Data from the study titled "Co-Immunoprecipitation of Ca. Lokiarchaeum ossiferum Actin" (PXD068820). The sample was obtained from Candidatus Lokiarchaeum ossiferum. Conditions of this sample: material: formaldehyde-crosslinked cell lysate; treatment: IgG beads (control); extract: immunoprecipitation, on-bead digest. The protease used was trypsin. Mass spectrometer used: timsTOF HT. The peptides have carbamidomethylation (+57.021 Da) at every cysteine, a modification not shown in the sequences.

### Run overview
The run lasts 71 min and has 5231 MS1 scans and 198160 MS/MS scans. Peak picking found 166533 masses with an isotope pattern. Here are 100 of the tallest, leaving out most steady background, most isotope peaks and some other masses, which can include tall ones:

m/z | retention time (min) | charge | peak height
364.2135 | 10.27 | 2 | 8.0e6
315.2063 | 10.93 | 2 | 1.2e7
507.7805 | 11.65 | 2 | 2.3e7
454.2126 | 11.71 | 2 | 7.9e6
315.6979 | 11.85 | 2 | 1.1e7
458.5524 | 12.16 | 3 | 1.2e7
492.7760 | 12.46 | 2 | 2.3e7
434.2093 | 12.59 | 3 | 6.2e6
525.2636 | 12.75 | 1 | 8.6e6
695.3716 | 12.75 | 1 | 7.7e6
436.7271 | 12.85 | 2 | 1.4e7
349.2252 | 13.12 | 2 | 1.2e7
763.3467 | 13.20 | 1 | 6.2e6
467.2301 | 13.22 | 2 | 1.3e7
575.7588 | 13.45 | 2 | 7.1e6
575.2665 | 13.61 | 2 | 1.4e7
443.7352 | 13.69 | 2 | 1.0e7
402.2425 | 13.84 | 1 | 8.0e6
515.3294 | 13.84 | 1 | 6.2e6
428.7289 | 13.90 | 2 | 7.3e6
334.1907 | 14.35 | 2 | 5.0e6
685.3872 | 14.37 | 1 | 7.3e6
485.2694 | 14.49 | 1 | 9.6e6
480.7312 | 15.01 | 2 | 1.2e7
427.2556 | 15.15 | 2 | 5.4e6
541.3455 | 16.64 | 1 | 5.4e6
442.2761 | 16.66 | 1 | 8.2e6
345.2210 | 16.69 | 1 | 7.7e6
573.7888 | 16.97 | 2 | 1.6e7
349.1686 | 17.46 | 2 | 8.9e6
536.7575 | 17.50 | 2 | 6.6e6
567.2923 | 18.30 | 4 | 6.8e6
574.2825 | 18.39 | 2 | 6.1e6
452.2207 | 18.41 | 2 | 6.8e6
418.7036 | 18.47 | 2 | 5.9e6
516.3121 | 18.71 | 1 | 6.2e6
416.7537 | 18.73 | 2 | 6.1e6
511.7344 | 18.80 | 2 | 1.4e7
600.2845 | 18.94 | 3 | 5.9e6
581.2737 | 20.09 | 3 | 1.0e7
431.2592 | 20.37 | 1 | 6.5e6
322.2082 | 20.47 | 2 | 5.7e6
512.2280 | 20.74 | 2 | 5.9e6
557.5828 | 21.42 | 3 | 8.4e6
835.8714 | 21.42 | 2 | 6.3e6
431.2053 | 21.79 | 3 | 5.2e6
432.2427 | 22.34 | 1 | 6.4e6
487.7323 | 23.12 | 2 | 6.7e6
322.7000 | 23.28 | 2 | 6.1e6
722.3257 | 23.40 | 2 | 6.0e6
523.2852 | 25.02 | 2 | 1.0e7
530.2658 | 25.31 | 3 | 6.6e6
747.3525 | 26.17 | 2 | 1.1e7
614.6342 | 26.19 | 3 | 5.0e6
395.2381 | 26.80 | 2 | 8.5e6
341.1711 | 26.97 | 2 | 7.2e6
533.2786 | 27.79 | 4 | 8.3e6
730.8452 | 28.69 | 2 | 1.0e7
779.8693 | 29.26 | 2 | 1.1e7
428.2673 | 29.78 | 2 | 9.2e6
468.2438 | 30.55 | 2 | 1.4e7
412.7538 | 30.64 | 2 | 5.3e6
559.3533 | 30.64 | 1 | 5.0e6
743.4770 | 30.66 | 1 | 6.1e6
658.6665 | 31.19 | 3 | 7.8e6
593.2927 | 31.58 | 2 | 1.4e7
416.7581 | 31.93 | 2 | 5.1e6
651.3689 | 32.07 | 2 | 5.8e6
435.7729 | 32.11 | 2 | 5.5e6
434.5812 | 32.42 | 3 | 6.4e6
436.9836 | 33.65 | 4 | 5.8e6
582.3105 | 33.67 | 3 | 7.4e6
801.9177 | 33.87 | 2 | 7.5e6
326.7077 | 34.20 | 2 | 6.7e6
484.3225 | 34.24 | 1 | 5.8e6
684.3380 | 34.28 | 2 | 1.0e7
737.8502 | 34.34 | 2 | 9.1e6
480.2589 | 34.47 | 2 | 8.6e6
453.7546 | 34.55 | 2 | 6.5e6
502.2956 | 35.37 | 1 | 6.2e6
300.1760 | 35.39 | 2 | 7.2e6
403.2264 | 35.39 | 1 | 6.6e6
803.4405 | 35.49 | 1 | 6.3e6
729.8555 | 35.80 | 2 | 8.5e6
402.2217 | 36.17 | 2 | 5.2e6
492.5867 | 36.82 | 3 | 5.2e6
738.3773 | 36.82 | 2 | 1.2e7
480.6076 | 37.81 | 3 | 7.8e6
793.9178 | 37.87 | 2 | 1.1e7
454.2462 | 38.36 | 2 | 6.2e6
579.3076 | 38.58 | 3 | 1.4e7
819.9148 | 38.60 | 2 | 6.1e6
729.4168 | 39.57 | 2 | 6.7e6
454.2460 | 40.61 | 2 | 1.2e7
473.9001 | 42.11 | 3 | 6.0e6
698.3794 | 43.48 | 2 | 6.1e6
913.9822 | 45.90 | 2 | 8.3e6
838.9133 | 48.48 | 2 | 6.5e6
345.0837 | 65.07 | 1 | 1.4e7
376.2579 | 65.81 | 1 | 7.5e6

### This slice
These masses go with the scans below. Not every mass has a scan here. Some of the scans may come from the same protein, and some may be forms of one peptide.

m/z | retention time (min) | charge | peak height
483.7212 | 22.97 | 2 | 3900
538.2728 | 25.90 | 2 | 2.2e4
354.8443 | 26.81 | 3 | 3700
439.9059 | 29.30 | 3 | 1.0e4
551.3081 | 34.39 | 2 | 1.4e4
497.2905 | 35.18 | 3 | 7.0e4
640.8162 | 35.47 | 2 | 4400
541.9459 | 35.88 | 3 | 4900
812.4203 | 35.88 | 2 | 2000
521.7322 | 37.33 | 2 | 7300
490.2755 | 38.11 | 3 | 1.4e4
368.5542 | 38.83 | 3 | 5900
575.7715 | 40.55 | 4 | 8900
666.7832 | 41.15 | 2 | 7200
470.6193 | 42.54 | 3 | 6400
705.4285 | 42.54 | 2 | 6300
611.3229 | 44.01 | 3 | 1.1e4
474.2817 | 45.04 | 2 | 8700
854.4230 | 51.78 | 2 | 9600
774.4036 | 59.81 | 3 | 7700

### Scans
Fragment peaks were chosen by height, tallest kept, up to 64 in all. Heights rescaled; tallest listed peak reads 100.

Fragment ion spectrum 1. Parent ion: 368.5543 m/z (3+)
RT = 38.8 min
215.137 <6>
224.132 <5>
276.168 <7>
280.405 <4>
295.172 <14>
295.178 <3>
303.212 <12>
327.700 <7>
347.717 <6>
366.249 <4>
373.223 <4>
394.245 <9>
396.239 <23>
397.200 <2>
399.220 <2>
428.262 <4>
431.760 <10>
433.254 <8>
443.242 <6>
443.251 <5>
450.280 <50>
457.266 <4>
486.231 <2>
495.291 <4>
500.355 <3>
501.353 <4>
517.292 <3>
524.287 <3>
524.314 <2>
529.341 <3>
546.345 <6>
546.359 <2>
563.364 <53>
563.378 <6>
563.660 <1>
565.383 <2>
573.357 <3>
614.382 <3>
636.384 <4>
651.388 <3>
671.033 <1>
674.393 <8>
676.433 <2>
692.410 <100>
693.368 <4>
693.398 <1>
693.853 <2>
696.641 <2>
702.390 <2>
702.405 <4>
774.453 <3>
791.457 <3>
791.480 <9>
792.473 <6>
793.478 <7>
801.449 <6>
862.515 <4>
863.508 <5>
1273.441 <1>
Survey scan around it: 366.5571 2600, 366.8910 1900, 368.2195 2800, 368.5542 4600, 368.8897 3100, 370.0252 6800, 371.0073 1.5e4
Top candidate: QLAVEIFKR
Estimated probability: 0.99
Identified fragments: 303.212 y2+, 450.280 y3+, 563.364 y4+, 692.410 y5+, 791.480 y6+, 396.239 y6++, 862.515 y7+, 431.760 y7++, 801.449 b7+, 433.254 y3-NH3+, 546.345 y4-NH3+, 674.393 y5-H2O+, 774.453 y6-NH3+, 295.178 b3-H2O+, 394.245 b4-H2O+, 276.168 FK internal

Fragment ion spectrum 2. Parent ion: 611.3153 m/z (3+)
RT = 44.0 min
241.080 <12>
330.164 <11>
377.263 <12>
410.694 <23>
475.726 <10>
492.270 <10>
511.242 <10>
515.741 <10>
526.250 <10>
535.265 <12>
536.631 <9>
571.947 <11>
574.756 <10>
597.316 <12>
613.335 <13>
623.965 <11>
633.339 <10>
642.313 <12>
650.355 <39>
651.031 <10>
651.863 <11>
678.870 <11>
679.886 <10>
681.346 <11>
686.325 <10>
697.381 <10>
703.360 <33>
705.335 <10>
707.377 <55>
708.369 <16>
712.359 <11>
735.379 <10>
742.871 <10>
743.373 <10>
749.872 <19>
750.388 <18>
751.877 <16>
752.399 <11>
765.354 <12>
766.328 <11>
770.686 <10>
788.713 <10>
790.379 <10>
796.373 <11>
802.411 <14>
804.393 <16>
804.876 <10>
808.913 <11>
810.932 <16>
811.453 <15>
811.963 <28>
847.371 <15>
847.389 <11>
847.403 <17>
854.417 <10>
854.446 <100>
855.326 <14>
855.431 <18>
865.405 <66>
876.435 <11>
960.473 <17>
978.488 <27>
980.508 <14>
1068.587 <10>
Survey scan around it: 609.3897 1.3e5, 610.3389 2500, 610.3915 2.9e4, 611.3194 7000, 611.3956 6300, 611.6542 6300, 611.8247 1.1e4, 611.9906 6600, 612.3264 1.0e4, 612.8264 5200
Top candidate: VETPHEATIFGTTGMIK
Estimated probability: 0.99
Identified fragments: 650.355 y6+, 707.377 y7+, 854.446 y8+, 1068.587 y10+, 703.360 y13++, 751.877 y14++, 802.411 y15++, 330.164 b3+, 865.405 b8+, 978.488 b9+, 642.313 b12++, 742.871 y14-H2O++, 743.373 y14-NH3++, 847.389 b8-H2O+, 960.473 b9-H2O+

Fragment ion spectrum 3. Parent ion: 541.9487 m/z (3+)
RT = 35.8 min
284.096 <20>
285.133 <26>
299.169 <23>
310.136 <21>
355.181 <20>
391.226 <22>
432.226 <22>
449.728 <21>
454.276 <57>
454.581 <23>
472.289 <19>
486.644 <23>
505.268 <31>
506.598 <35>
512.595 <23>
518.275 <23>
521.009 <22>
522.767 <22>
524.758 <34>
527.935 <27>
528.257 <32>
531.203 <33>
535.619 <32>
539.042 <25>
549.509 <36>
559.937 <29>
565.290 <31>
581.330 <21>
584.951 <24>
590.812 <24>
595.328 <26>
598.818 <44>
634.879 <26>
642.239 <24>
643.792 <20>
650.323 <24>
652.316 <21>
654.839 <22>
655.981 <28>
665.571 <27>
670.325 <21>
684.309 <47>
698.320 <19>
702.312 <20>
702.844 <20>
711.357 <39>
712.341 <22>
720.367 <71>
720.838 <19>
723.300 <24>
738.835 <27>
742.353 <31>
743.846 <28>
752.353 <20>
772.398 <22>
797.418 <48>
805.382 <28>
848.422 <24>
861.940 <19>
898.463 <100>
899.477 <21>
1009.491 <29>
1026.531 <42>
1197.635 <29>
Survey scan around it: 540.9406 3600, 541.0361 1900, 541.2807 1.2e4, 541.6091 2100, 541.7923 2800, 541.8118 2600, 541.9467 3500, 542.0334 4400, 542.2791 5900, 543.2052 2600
Top candidate: AINEGLQTDIDHAVK
Estimated probability: 0.99
Identified fragments: 454.276 y4+, 797.418 y7+, 898.463 y8+, 449.728 y8++, 1026.531 y9+, 598.818 y11++, 720.367 y13++, 299.169 b3+, 1009.491 y9-NH3+, 711.357 y13-H2O++

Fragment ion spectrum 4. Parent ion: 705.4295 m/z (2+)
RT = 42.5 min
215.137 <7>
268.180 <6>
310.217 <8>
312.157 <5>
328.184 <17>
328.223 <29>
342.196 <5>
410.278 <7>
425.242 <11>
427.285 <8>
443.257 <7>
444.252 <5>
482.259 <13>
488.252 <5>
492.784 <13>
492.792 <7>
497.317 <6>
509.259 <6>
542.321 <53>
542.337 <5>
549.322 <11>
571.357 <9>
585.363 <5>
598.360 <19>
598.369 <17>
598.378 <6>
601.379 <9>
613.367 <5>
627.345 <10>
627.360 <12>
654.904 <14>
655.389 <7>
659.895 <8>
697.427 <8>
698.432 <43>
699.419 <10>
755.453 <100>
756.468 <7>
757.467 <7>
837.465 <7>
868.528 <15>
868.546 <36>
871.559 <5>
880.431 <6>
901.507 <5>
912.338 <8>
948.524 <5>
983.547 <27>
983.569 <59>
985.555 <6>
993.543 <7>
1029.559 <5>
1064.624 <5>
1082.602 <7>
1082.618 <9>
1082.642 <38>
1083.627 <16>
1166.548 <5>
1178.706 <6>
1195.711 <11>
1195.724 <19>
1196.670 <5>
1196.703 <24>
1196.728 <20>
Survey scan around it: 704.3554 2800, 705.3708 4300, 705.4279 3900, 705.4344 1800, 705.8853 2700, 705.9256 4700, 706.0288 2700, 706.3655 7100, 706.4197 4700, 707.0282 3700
Top candidate: TILVDLGPNAIRK
Estimated probability: 0.99
Identified fragments: 601.379 y5+, 698.432 y6+, 755.453 y7+, 868.528 y8+, 983.569 y9+, 1082.642 y10+, 1195.711 y11+, 598.360 y11++, 654.904 y12++, 215.137 b2+, 328.223 b3+, 427.285 b4+, 542.321 b5+, 1064.624 y10-H2O+, 1178.706 y11-NH3+, 310.217 b3-H2O+, 328.184 LVD internal

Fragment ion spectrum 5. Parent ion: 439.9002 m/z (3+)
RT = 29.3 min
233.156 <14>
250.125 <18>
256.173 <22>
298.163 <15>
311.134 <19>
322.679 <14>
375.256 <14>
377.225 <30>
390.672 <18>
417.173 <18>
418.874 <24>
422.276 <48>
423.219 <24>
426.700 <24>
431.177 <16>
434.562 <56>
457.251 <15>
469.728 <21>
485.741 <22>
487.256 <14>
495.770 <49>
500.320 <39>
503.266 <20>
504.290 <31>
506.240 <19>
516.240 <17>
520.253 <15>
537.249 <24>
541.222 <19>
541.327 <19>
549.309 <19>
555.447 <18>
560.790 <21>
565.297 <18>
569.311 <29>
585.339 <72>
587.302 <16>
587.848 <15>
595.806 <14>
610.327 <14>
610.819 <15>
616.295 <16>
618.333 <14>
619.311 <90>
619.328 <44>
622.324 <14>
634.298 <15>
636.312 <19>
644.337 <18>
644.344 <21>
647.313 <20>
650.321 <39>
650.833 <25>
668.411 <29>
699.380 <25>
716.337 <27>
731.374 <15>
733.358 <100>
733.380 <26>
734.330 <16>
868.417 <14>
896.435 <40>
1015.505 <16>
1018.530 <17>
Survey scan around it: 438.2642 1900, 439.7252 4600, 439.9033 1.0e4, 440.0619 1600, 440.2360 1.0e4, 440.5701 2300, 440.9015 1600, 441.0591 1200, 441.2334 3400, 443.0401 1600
Top candidate: VRFTDNYFKK
Estimated probability: 0.99
Identified fragments: 422.276 y3+, 585.339 y4+, 699.380 y5+, 256.173 b2+, 504.290 b4+, 619.328 b5+, 733.358 b6+, 896.435 b7+, 716.337 b6-NH3+, 375.256 a3+, 520.253 RFTD internal

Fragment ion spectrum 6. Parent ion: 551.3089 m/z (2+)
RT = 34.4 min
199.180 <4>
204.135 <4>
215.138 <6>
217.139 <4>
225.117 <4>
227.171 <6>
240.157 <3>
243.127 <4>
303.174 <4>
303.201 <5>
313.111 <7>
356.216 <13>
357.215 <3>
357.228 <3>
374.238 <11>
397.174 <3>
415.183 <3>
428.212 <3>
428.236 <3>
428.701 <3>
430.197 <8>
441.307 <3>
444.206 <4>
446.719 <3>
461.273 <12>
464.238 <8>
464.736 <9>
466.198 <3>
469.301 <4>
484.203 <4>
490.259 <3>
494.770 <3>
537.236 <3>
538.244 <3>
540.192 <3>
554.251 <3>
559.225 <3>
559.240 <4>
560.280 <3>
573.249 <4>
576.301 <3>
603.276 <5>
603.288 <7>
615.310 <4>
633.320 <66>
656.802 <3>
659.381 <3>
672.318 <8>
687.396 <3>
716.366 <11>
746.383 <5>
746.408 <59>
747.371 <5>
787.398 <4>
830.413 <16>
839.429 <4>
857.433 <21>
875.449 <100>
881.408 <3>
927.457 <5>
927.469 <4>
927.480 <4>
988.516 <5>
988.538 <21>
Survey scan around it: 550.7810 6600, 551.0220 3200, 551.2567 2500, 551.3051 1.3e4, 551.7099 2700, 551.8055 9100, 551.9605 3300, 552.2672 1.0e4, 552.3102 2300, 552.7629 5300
Top candidate: IIEIGDSAVGK
Estimated probability: 0.99
Identified fragments: 204.135 y2+, 303.201 y3+, 374.238 y4+, 461.273 y5+, 576.301 y6+, 633.320 y7+, 746.408 y8+, 875.449 y9+, 988.538 y10+, 494.770 y10++, 227.171 b2+, 356.216 b3+, 469.301 b4+, 357.215 y4-NH3+, 615.310 y7-H2O+, 857.433 y9-H2O+, 199.180 a2+, 441.307 a4+, 415.183 EIGD internal

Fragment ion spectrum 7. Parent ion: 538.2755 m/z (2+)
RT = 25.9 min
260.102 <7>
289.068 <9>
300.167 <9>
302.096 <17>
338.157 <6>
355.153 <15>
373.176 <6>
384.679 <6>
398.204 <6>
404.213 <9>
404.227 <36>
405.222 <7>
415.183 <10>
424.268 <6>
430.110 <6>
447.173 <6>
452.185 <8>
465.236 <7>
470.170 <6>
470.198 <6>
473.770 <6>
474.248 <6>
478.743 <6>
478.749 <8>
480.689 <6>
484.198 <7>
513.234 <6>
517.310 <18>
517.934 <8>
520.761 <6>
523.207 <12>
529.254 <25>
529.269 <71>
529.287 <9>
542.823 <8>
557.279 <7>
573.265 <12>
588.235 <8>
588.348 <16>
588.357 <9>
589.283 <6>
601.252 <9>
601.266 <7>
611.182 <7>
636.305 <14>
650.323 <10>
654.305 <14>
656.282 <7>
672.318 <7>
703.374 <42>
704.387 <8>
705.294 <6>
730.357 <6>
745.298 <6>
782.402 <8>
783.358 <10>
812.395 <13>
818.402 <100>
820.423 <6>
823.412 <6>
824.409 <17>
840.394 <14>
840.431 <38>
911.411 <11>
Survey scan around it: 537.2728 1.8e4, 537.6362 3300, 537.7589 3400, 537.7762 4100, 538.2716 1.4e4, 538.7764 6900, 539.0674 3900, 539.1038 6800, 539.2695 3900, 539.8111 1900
Top candidate: EKDDALWAK
Estimated probability: 0.99
Identified fragments: 404.227 y3+, 517.310 y4+, 588.348 y5+, 703.374 y6+, 818.402 y7+, 672.318 b6+, 465.236 y8-NH3++, 654.305 b6-H2O+, 840.394 b7-H2O+, 529.269 precursor-H2O++, 300.167 LW internal, 302.096 DDA internal, 415.183 DDAL internal

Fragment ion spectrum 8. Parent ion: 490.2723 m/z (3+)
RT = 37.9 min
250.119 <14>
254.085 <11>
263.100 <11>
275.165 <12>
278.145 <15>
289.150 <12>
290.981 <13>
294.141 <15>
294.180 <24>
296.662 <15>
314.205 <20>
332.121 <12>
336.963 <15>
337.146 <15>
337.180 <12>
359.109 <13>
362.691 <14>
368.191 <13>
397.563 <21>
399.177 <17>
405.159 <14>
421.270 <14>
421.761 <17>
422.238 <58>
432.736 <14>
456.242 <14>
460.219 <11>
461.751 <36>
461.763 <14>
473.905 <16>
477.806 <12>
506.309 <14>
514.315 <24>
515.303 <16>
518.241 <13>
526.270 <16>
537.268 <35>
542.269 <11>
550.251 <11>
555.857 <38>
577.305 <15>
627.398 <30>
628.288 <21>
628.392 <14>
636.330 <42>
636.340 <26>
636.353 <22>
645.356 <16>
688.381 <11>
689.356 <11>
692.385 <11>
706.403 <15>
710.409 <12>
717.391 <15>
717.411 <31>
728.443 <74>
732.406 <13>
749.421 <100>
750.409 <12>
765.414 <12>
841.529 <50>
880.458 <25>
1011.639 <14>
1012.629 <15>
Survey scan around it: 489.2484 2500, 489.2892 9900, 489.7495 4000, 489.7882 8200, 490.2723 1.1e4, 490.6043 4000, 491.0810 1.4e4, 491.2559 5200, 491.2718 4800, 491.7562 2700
Top candidate: DENVGILTINRPK
Estimated probability: 0.99
Identified fragments: 514.315 y4+, 627.398 y5+, 314.205 y5++, 728.443 y6+, 841.529 y7+, 421.270 y7++, 477.806 y8++, 1011.639 y9+, 555.857 y10++, 628.288 b6+

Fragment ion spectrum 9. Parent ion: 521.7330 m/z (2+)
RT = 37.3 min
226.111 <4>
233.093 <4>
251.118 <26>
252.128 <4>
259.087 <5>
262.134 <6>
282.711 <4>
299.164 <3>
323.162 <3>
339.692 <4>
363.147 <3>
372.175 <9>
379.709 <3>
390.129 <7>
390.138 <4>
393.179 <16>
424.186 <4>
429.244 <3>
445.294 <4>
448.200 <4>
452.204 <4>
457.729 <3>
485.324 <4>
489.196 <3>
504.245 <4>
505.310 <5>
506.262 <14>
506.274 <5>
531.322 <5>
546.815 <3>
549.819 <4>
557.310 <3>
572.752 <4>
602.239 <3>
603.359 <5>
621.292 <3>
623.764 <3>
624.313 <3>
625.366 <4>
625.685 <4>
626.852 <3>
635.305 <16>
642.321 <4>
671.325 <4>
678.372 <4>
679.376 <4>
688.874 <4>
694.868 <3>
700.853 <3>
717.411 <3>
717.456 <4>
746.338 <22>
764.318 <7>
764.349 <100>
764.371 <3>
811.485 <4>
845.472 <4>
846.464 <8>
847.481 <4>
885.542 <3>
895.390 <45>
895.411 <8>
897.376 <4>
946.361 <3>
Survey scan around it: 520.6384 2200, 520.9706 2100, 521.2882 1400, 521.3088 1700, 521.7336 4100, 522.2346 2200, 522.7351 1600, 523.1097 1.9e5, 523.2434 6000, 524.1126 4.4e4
Top candidate: FMEEIMDK
Estimated probability: 0.99
Identified fragments: 393.179 y3+, 506.262 y4+, 635.305 y5+, 764.349 y6+, 895.390 y7+, 448.200 y7++, 746.338 y6-H2O+, 251.118 a2+, 372.175 EEI internal, 390.129 MEE internal

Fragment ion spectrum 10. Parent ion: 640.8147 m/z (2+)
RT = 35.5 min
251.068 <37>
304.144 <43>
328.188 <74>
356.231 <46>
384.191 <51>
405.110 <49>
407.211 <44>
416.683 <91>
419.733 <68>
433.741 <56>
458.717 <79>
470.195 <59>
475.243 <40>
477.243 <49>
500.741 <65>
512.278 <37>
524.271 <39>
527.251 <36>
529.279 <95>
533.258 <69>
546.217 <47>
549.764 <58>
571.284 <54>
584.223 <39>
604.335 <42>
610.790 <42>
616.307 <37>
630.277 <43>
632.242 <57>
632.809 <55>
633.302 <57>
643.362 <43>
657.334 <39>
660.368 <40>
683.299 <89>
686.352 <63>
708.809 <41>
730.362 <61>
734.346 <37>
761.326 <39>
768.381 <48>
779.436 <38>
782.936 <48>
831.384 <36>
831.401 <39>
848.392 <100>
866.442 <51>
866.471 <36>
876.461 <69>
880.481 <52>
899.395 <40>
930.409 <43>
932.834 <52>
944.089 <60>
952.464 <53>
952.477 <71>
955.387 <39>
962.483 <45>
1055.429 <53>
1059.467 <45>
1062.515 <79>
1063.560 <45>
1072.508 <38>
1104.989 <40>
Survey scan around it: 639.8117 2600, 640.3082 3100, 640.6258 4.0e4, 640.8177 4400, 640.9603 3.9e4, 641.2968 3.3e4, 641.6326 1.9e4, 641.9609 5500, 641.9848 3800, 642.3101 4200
Top candidate: AFTLNQMQAEK
Estimated probability: 0.90
Identified fragments: 475.243 y4+, 734.346 y6+, 848.392 y7+, 1062.515 y9+, 529.279 b5-H2O+, 657.334 b6-H2O+

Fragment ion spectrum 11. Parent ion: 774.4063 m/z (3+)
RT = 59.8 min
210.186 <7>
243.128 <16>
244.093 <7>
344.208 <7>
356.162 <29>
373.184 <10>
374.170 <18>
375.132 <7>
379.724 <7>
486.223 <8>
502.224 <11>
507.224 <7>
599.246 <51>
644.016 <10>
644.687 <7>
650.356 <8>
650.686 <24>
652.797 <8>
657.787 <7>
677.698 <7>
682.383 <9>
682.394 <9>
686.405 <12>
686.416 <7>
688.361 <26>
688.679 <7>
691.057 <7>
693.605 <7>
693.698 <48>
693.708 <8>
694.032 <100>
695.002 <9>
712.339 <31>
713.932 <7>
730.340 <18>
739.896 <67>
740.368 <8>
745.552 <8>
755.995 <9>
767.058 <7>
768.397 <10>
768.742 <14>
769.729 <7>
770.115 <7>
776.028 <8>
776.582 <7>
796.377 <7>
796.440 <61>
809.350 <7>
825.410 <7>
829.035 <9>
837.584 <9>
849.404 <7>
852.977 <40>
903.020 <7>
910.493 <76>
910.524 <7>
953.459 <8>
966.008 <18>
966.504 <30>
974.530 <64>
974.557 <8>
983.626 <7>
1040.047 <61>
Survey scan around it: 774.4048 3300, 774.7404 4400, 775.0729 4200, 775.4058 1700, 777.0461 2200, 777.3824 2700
Top candidate: ELMQDLIDQDHILAPITVEK
Estimated probability: 0.90
Identified fragments: 686.405 y6+, 983.626 y9+, 682.383 y12++, 739.896 y13++, 796.440 y14++, 852.977 y15++, 910.493 y16++, 974.530 y17++, 1040.047 y18++, 693.698 y18+++, 374.170 b3+, 502.224 b4+, 730.340 b6+, 966.008 y17-NH3++, 356.162 b3-H2O+, 599.246 b5-H2O+, 712.339 b6-H2O+, 825.410 b7-H2O+, 768.397 precursor-H2O+++, 768.742 precursor-NH3+++, 244.093 QD internal, 375.132 MQD internal, 694.032 y18+++ M+1, 966.504 y17-NH3++ M+1

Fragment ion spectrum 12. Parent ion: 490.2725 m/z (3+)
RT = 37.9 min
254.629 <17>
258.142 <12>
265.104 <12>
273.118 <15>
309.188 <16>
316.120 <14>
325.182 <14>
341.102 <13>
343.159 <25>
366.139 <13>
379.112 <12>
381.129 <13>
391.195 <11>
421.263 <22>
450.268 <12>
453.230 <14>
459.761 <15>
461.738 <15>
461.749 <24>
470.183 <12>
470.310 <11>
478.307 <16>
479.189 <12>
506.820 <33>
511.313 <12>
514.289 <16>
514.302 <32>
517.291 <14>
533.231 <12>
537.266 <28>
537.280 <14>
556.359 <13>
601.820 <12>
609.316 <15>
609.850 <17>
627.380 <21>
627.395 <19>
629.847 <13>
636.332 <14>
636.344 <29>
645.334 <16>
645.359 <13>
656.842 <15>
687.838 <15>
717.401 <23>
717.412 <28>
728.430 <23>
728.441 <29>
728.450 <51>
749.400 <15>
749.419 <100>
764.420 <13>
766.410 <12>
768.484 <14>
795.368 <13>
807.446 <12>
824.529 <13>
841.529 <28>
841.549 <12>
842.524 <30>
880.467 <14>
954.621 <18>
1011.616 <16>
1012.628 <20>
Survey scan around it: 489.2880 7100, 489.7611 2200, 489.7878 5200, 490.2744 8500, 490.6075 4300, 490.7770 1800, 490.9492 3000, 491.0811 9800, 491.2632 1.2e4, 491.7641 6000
The same precursor as scan 8 and at about the same time. Recurring here: scan 8's y4+, y5+, y6+, y7+, y7++ and y9+.
Top candidate: DENVGILTINRPK
Estimated probability: 0.90
Identified fragments: 514.302 y4+, 627.395 y5+, 728.441 y6+, 841.529 y7+, 421.263 y7++, 954.621 y8+, 1011.616 y9+

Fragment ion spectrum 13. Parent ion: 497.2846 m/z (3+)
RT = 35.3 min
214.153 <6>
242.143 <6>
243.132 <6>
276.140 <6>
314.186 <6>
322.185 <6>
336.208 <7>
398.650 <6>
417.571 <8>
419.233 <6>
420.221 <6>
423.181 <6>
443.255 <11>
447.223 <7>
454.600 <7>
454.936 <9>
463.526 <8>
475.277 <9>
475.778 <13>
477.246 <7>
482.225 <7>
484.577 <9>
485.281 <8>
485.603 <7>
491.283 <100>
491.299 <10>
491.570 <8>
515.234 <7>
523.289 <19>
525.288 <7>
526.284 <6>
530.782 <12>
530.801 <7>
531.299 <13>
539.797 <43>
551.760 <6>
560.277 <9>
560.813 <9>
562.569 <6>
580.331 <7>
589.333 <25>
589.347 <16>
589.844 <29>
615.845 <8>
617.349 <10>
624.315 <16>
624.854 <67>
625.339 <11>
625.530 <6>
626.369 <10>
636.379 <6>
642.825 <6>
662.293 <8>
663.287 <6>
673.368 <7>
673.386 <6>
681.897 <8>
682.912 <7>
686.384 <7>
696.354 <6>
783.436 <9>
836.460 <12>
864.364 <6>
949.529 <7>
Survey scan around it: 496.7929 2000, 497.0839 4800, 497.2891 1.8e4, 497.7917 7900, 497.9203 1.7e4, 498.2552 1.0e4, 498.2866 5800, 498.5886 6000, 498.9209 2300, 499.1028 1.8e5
Compared with scan 1, this peptide measures about 386.19 Da heavier. Moved by the same mass, divided by the ion's charge: scan 1's y3+ to 836.460 (y6+ here), y6++ to 589.333 (y9++ here), y7++ to 624.854 (y10++ here).
Top candidate: QLAVEIFKREEK
Estimated probability: 0.90
Identified fragments: 836.460 y6+, 475.277 y7++, 539.797 y8++, 589.333 y9++, 624.854 y10++, 454.600 y11+++, 580.331 y9-H2O++, 615.845 y10-H2O++, 523.289 b5-H2O+, 636.379 b6-H2O+, 783.436 b7-H2O+, 214.153 a2+, 491.283 precursor-H2O+++, 243.132 EI internal, 454.936 y11+++ M+1

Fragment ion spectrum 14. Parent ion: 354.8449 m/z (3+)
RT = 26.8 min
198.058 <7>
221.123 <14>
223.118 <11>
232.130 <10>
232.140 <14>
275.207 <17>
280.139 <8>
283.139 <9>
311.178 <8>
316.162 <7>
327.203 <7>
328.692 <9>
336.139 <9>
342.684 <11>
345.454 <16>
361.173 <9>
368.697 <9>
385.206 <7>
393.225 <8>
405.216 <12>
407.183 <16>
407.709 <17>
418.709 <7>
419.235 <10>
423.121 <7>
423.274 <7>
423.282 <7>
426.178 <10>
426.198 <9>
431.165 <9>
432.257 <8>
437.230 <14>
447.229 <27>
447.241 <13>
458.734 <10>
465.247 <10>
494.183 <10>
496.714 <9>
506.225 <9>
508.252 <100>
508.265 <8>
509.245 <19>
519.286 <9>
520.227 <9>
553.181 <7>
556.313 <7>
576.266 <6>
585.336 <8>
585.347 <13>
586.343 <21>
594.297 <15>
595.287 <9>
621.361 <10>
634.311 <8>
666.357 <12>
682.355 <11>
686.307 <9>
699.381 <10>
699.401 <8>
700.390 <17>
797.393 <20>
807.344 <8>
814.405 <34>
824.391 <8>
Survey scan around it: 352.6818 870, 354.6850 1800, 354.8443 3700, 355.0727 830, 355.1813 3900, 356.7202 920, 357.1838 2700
Top candidate: FTDNYFKK
Estimated probability: 0.90
Identified fragments: 275.207 y2+, 585.336 y4+, 699.381 y5+, 814.405 y6+, 407.709 y6++, 682.355 y5-NH3+

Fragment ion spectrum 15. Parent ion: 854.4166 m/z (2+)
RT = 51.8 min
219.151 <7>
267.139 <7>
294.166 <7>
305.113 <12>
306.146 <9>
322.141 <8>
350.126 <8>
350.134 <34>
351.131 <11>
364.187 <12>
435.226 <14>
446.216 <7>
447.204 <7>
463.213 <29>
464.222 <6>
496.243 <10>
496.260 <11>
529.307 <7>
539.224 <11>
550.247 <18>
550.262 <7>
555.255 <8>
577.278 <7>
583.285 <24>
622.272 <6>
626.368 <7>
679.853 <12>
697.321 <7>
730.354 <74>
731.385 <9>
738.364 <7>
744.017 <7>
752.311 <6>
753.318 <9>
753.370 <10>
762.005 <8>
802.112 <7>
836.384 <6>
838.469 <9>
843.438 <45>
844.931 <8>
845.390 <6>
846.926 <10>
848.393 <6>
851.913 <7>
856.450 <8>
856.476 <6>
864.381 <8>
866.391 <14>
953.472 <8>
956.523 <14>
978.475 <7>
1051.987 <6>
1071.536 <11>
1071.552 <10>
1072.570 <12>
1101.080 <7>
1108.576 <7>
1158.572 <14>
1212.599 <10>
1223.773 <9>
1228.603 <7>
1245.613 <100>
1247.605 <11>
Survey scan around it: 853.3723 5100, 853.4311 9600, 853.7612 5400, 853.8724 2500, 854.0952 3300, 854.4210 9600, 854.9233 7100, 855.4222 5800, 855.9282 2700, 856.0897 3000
Top candidate: GEYISSDILFSGTYR
Estimated probability: 0.99
Identified fragments: 496.260 y4+, 583.285 y5+, 730.354 y6+, 843.438 y7+, 956.523 y8+, 1071.552 y9+, 1158.572 y10+, 1245.613 y11+, 679.853 y12++, 350.134 b3+, 463.213 b4+, 550.247 b5+, 752.311 b7+, 978.475 b9+, 1212.599 b11+, 1228.603 y11-NH3+, 322.141 a3+, 435.226 a4+, 364.187 YIS internal

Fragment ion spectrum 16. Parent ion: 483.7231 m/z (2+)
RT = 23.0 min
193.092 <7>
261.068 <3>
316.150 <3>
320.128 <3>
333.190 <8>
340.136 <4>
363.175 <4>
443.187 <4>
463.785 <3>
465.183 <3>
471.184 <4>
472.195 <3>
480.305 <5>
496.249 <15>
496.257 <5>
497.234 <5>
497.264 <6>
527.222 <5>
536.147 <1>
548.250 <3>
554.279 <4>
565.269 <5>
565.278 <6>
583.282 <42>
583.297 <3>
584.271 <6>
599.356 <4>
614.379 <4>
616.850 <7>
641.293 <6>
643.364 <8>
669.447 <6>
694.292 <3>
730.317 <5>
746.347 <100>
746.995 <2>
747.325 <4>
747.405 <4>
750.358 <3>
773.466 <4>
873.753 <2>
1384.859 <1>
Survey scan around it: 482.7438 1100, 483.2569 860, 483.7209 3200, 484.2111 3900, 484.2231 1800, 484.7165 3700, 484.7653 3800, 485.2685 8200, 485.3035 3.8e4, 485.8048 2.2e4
Top candidate: GYYSYGTR
Estimated probability: 0.99
Identified fragments: 333.190 y3+, 496.249 y4+, 583.282 y5+, 746.347 y6+, 471.184 b4+, 565.269 y5-H2O+

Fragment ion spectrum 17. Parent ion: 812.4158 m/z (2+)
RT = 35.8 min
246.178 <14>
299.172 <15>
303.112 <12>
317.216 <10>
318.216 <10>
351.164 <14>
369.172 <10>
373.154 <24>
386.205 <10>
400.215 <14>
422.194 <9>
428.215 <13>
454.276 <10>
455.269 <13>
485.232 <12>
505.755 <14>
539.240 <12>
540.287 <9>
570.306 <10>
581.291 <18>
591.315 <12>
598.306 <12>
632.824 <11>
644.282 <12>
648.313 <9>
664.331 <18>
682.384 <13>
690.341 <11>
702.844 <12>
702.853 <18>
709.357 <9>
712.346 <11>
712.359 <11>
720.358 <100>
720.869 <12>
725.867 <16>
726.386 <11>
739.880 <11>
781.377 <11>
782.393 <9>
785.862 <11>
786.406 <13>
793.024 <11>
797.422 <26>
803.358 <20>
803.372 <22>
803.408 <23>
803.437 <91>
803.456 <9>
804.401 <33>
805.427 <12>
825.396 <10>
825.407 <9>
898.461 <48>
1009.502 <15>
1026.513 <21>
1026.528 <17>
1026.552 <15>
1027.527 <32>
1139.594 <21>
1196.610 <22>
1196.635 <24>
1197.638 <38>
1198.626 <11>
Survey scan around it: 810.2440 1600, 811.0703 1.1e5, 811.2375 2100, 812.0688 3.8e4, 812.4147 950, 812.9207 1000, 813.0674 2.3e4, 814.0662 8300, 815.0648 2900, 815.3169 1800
The same neutral mass as scan 3, at another charge and at about the same time. The peaks in common include that scan's b3+, y4+, y7+, y8+, y9+ and y13++.
Top candidate: AINEGLQTDIDHAVK
Estimated probability: 0.99
Identified fragments: 246.178 y2+, 317.216 y3+, 454.276 y4+, 682.384 y6+, 797.422 y7+, 898.461 y8+, 1026.528 y9+, 1139.594 y10+, 570.306 y10++, 1196.635 y11+, 720.358 y13++, 299.172 b3+, 428.215 b4+, 485.232 b5+, 726.386 b7+, 1009.502 y9-NH3+, 581.291 b6-NH3+, 709.357 b7-NH3+, 400.215 a4+, 803.408 precursor-H2O++

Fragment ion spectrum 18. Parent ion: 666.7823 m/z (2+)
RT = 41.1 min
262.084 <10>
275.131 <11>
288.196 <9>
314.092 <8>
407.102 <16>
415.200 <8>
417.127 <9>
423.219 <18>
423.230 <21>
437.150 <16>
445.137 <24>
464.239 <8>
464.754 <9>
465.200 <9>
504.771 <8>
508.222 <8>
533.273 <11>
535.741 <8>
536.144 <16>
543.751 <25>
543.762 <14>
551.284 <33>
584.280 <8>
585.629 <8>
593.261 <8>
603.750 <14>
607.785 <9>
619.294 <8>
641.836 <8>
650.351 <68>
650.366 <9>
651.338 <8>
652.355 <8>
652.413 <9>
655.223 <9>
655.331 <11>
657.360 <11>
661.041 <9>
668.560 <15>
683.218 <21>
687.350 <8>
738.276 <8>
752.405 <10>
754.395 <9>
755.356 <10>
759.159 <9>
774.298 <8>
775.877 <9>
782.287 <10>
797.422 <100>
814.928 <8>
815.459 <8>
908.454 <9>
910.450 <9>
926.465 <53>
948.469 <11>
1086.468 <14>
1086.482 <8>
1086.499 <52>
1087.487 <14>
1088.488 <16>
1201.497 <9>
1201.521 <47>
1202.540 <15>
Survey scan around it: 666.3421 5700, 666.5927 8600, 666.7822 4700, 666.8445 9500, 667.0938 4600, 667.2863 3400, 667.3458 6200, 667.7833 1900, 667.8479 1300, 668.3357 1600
Top candidate: MDCEFVQFEK
Estimated probability: 0.99
Identified fragments: 551.284 y4+, 650.351 y5+, 797.422 y6+, 926.465 y7+, 1086.499 y8+, 543.751 y8++, 1201.521 y9+, 407.102 b3+, 536.144 b4+, 683.218 b5+, 782.287 b6+, 533.273 y4-H2O+, 908.454 y7-H2O+, 655.223 a5+, 437.150 CEF internal

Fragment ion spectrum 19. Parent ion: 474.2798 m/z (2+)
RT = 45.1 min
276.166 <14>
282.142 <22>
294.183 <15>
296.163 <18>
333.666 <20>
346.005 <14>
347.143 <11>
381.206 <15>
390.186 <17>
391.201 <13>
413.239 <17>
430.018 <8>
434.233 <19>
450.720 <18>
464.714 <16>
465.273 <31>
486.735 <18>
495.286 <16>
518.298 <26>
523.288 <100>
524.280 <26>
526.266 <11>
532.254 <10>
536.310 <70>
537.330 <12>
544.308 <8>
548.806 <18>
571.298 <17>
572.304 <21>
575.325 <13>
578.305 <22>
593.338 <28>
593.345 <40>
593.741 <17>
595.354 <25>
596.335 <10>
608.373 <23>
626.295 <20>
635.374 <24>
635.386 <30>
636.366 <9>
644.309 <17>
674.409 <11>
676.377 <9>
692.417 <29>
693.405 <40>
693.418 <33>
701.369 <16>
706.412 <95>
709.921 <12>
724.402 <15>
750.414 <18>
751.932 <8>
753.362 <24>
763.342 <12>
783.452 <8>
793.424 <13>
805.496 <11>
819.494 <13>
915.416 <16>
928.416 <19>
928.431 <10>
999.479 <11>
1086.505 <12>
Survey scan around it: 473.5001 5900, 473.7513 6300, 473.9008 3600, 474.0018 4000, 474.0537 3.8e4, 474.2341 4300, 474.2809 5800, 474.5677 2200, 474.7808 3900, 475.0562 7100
Against scan 1, the neutral mass is about 156.10 Da lighter. Moved by the same mass: that scan's y3+ to 294.183 (y2+ here), y5+ to 536.310 (y4+ here), y6+ to 635.374 (y5+ here), y7+ to 706.412 (y6+ here).
Top candidate: QLAVEIFK
Estimated probability: 0.99
Identified fragments: 294.183 y2+, 536.310 y4+, 635.374 y5+, 706.412 y6+, 819.494 y7+, 518.298 y4-H2O+, 296.163 b3-NH3+, 523.288 b5-H2O+, 524.280 b5-NH3+, 636.366 b6-H2O+, 783.452 b7-H2O+, 465.273 precursor-H2O++, 413.239 LAVE internal

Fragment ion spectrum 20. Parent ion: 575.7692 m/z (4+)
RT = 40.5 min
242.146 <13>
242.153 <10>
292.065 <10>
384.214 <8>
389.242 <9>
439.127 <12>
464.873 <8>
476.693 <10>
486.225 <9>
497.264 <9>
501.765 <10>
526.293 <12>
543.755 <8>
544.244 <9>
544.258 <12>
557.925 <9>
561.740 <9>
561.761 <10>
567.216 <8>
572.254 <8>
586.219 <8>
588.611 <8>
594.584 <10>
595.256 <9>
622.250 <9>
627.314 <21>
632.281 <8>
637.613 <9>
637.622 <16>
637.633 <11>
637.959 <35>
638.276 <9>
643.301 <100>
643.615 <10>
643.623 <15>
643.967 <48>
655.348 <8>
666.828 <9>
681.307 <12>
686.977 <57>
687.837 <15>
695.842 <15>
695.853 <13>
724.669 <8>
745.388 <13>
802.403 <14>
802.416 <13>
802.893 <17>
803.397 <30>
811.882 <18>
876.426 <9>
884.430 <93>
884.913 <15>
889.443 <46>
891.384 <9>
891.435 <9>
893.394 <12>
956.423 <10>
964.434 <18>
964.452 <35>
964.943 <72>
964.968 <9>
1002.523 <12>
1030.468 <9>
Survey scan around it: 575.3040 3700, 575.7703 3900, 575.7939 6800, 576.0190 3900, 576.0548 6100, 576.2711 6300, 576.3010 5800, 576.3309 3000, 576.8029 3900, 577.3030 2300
Top candidate: GALMCYDVHNHLSFEHLEK
Estimated probability: 0.99
Identified fragments: 389.242 y3+, 526.293 y4+, 655.348 y5+, 802.416 y6+, 889.443 y7+, 1002.523 y8+, 501.765 y8++, 627.314 y10++, 695.842 y11++, 745.388 y12++, 497.264 y12+++, 802.893 y13++, 884.430 y14++, 964.434 y15++, 643.301 y15+++, 686.977 y16+++, 724.669 y17+++, 543.755 y17++++, 242.153 b3+, 956.423 b16++, 637.959 b16+++, 439.127 CYD internal, 803.397 y13++ M+1

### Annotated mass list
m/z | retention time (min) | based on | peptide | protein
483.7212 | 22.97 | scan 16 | GYYSYGTR | Tubulin-like protein CetZ (A0ABY6HX27)
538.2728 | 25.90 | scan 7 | EKDDALWAK | Chromosome partition protein Smc (A0ABY6HSN6)
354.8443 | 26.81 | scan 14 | FTDNYFKK | GTP-binding protein (A0ABY6HQG9)
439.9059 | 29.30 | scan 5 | VRFTDNYFKK | GTP-binding protein (A0ABY6HQG9)
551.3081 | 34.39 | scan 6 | IIEIGDSAVGK | GTP-binding protein (A0ABY6HQG9)
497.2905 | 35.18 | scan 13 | QLAVEIFKREEK | GTP-binding protein (A0ABY6HQG9)
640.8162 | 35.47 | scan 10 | AFTLNQMQAEK | D-xylose 1-dehydrogenase (NADP(+)) 2 (A0ABY6HQZ1)
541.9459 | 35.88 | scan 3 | AINEGLQTDIDHAVK | 3-hydroxypropionyl-coenzyme A dehydratase (A0ABY6HT37)
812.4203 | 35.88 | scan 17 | AINEGLQTDIDHAVK | 3-hydroxypropionyl-coenzyme A dehydratase (A0ABY6HT37)
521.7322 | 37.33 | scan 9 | FMEEIMDK | Tubulin-like protein CetZ (A0ABY6HX27)
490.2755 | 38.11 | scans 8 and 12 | DENVGILTINRPK | 3-hydroxypropionyl-coenzyme A dehydratase (A0ABY6HT37)
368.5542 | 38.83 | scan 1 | QLAVEIFKR | GTP-binding protein (A0ABY6HQG9)
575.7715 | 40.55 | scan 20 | GALMCYDVHNHLSFEHLEK | GTP-binding protein (A0ABY6HQG9)
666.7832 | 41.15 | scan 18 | MDCEFVQFEK | 3-hydroxypropionyl-coenzyme A dehydratase (A0ABY6HT37)
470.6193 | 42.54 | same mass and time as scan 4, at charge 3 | TILVDLGPNAIRK | Tubulin-like protein CetZ (A0ABY6HX27)
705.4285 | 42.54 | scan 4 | TILVDLGPNAIRK | Tubulin-like protein CetZ (A0ABY6HX27)
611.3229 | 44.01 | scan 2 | VETPHEATIFGTTGMIK | D-xylose 1-dehydrogenase (NADP(+)) 2 (A0ABY6HQZ1)
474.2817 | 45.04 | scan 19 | QLAVEIFK | GTP-binding protein (A0ABY6HQG9)
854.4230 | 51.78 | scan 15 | GEYISSDILFSGTYR | GTP-binding protein (A0ABY6HQG9)
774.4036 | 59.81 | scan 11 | ELMQDLIDQDHILAPITVEK | Tubulin-like protein CetZ (A0ABY6HX27)

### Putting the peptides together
- Scans 1, 5, 6, 13, 14, 15, 19 and 20: 8 peptides of GTP-binding protein (NEF87_002033, A0ABY6HQG9). These scans cover residues 142-152, 157-166, 183-197, 226-244 and 304-315 of its 317 residues.
- Scans 2 and 10: 2 peptides of D-xylose 1-dehydrogenase (NADP(+)) 2 (NEF87_002213, A0ABY6HQZ1). These scans cover residues 98-108 and 233-249 of its 330 residues.
- Scans 3, 8, 12, 17 and 18: 3 peptides of 3-hydroxypropionyl-coenzyme A dehydratase (NEF87_002967, A0ABY6HT37). These scans cover residues 1-23 and 212-226 of its 259 residues.
- Scans 4, 9, 11 and 16: 4 peptides of Tubulin-like protein CetZ (NEF87_004370, A0ABY6HX27). These scans cover residues 61-73, 102-117 and 286-305 of its 423 residues.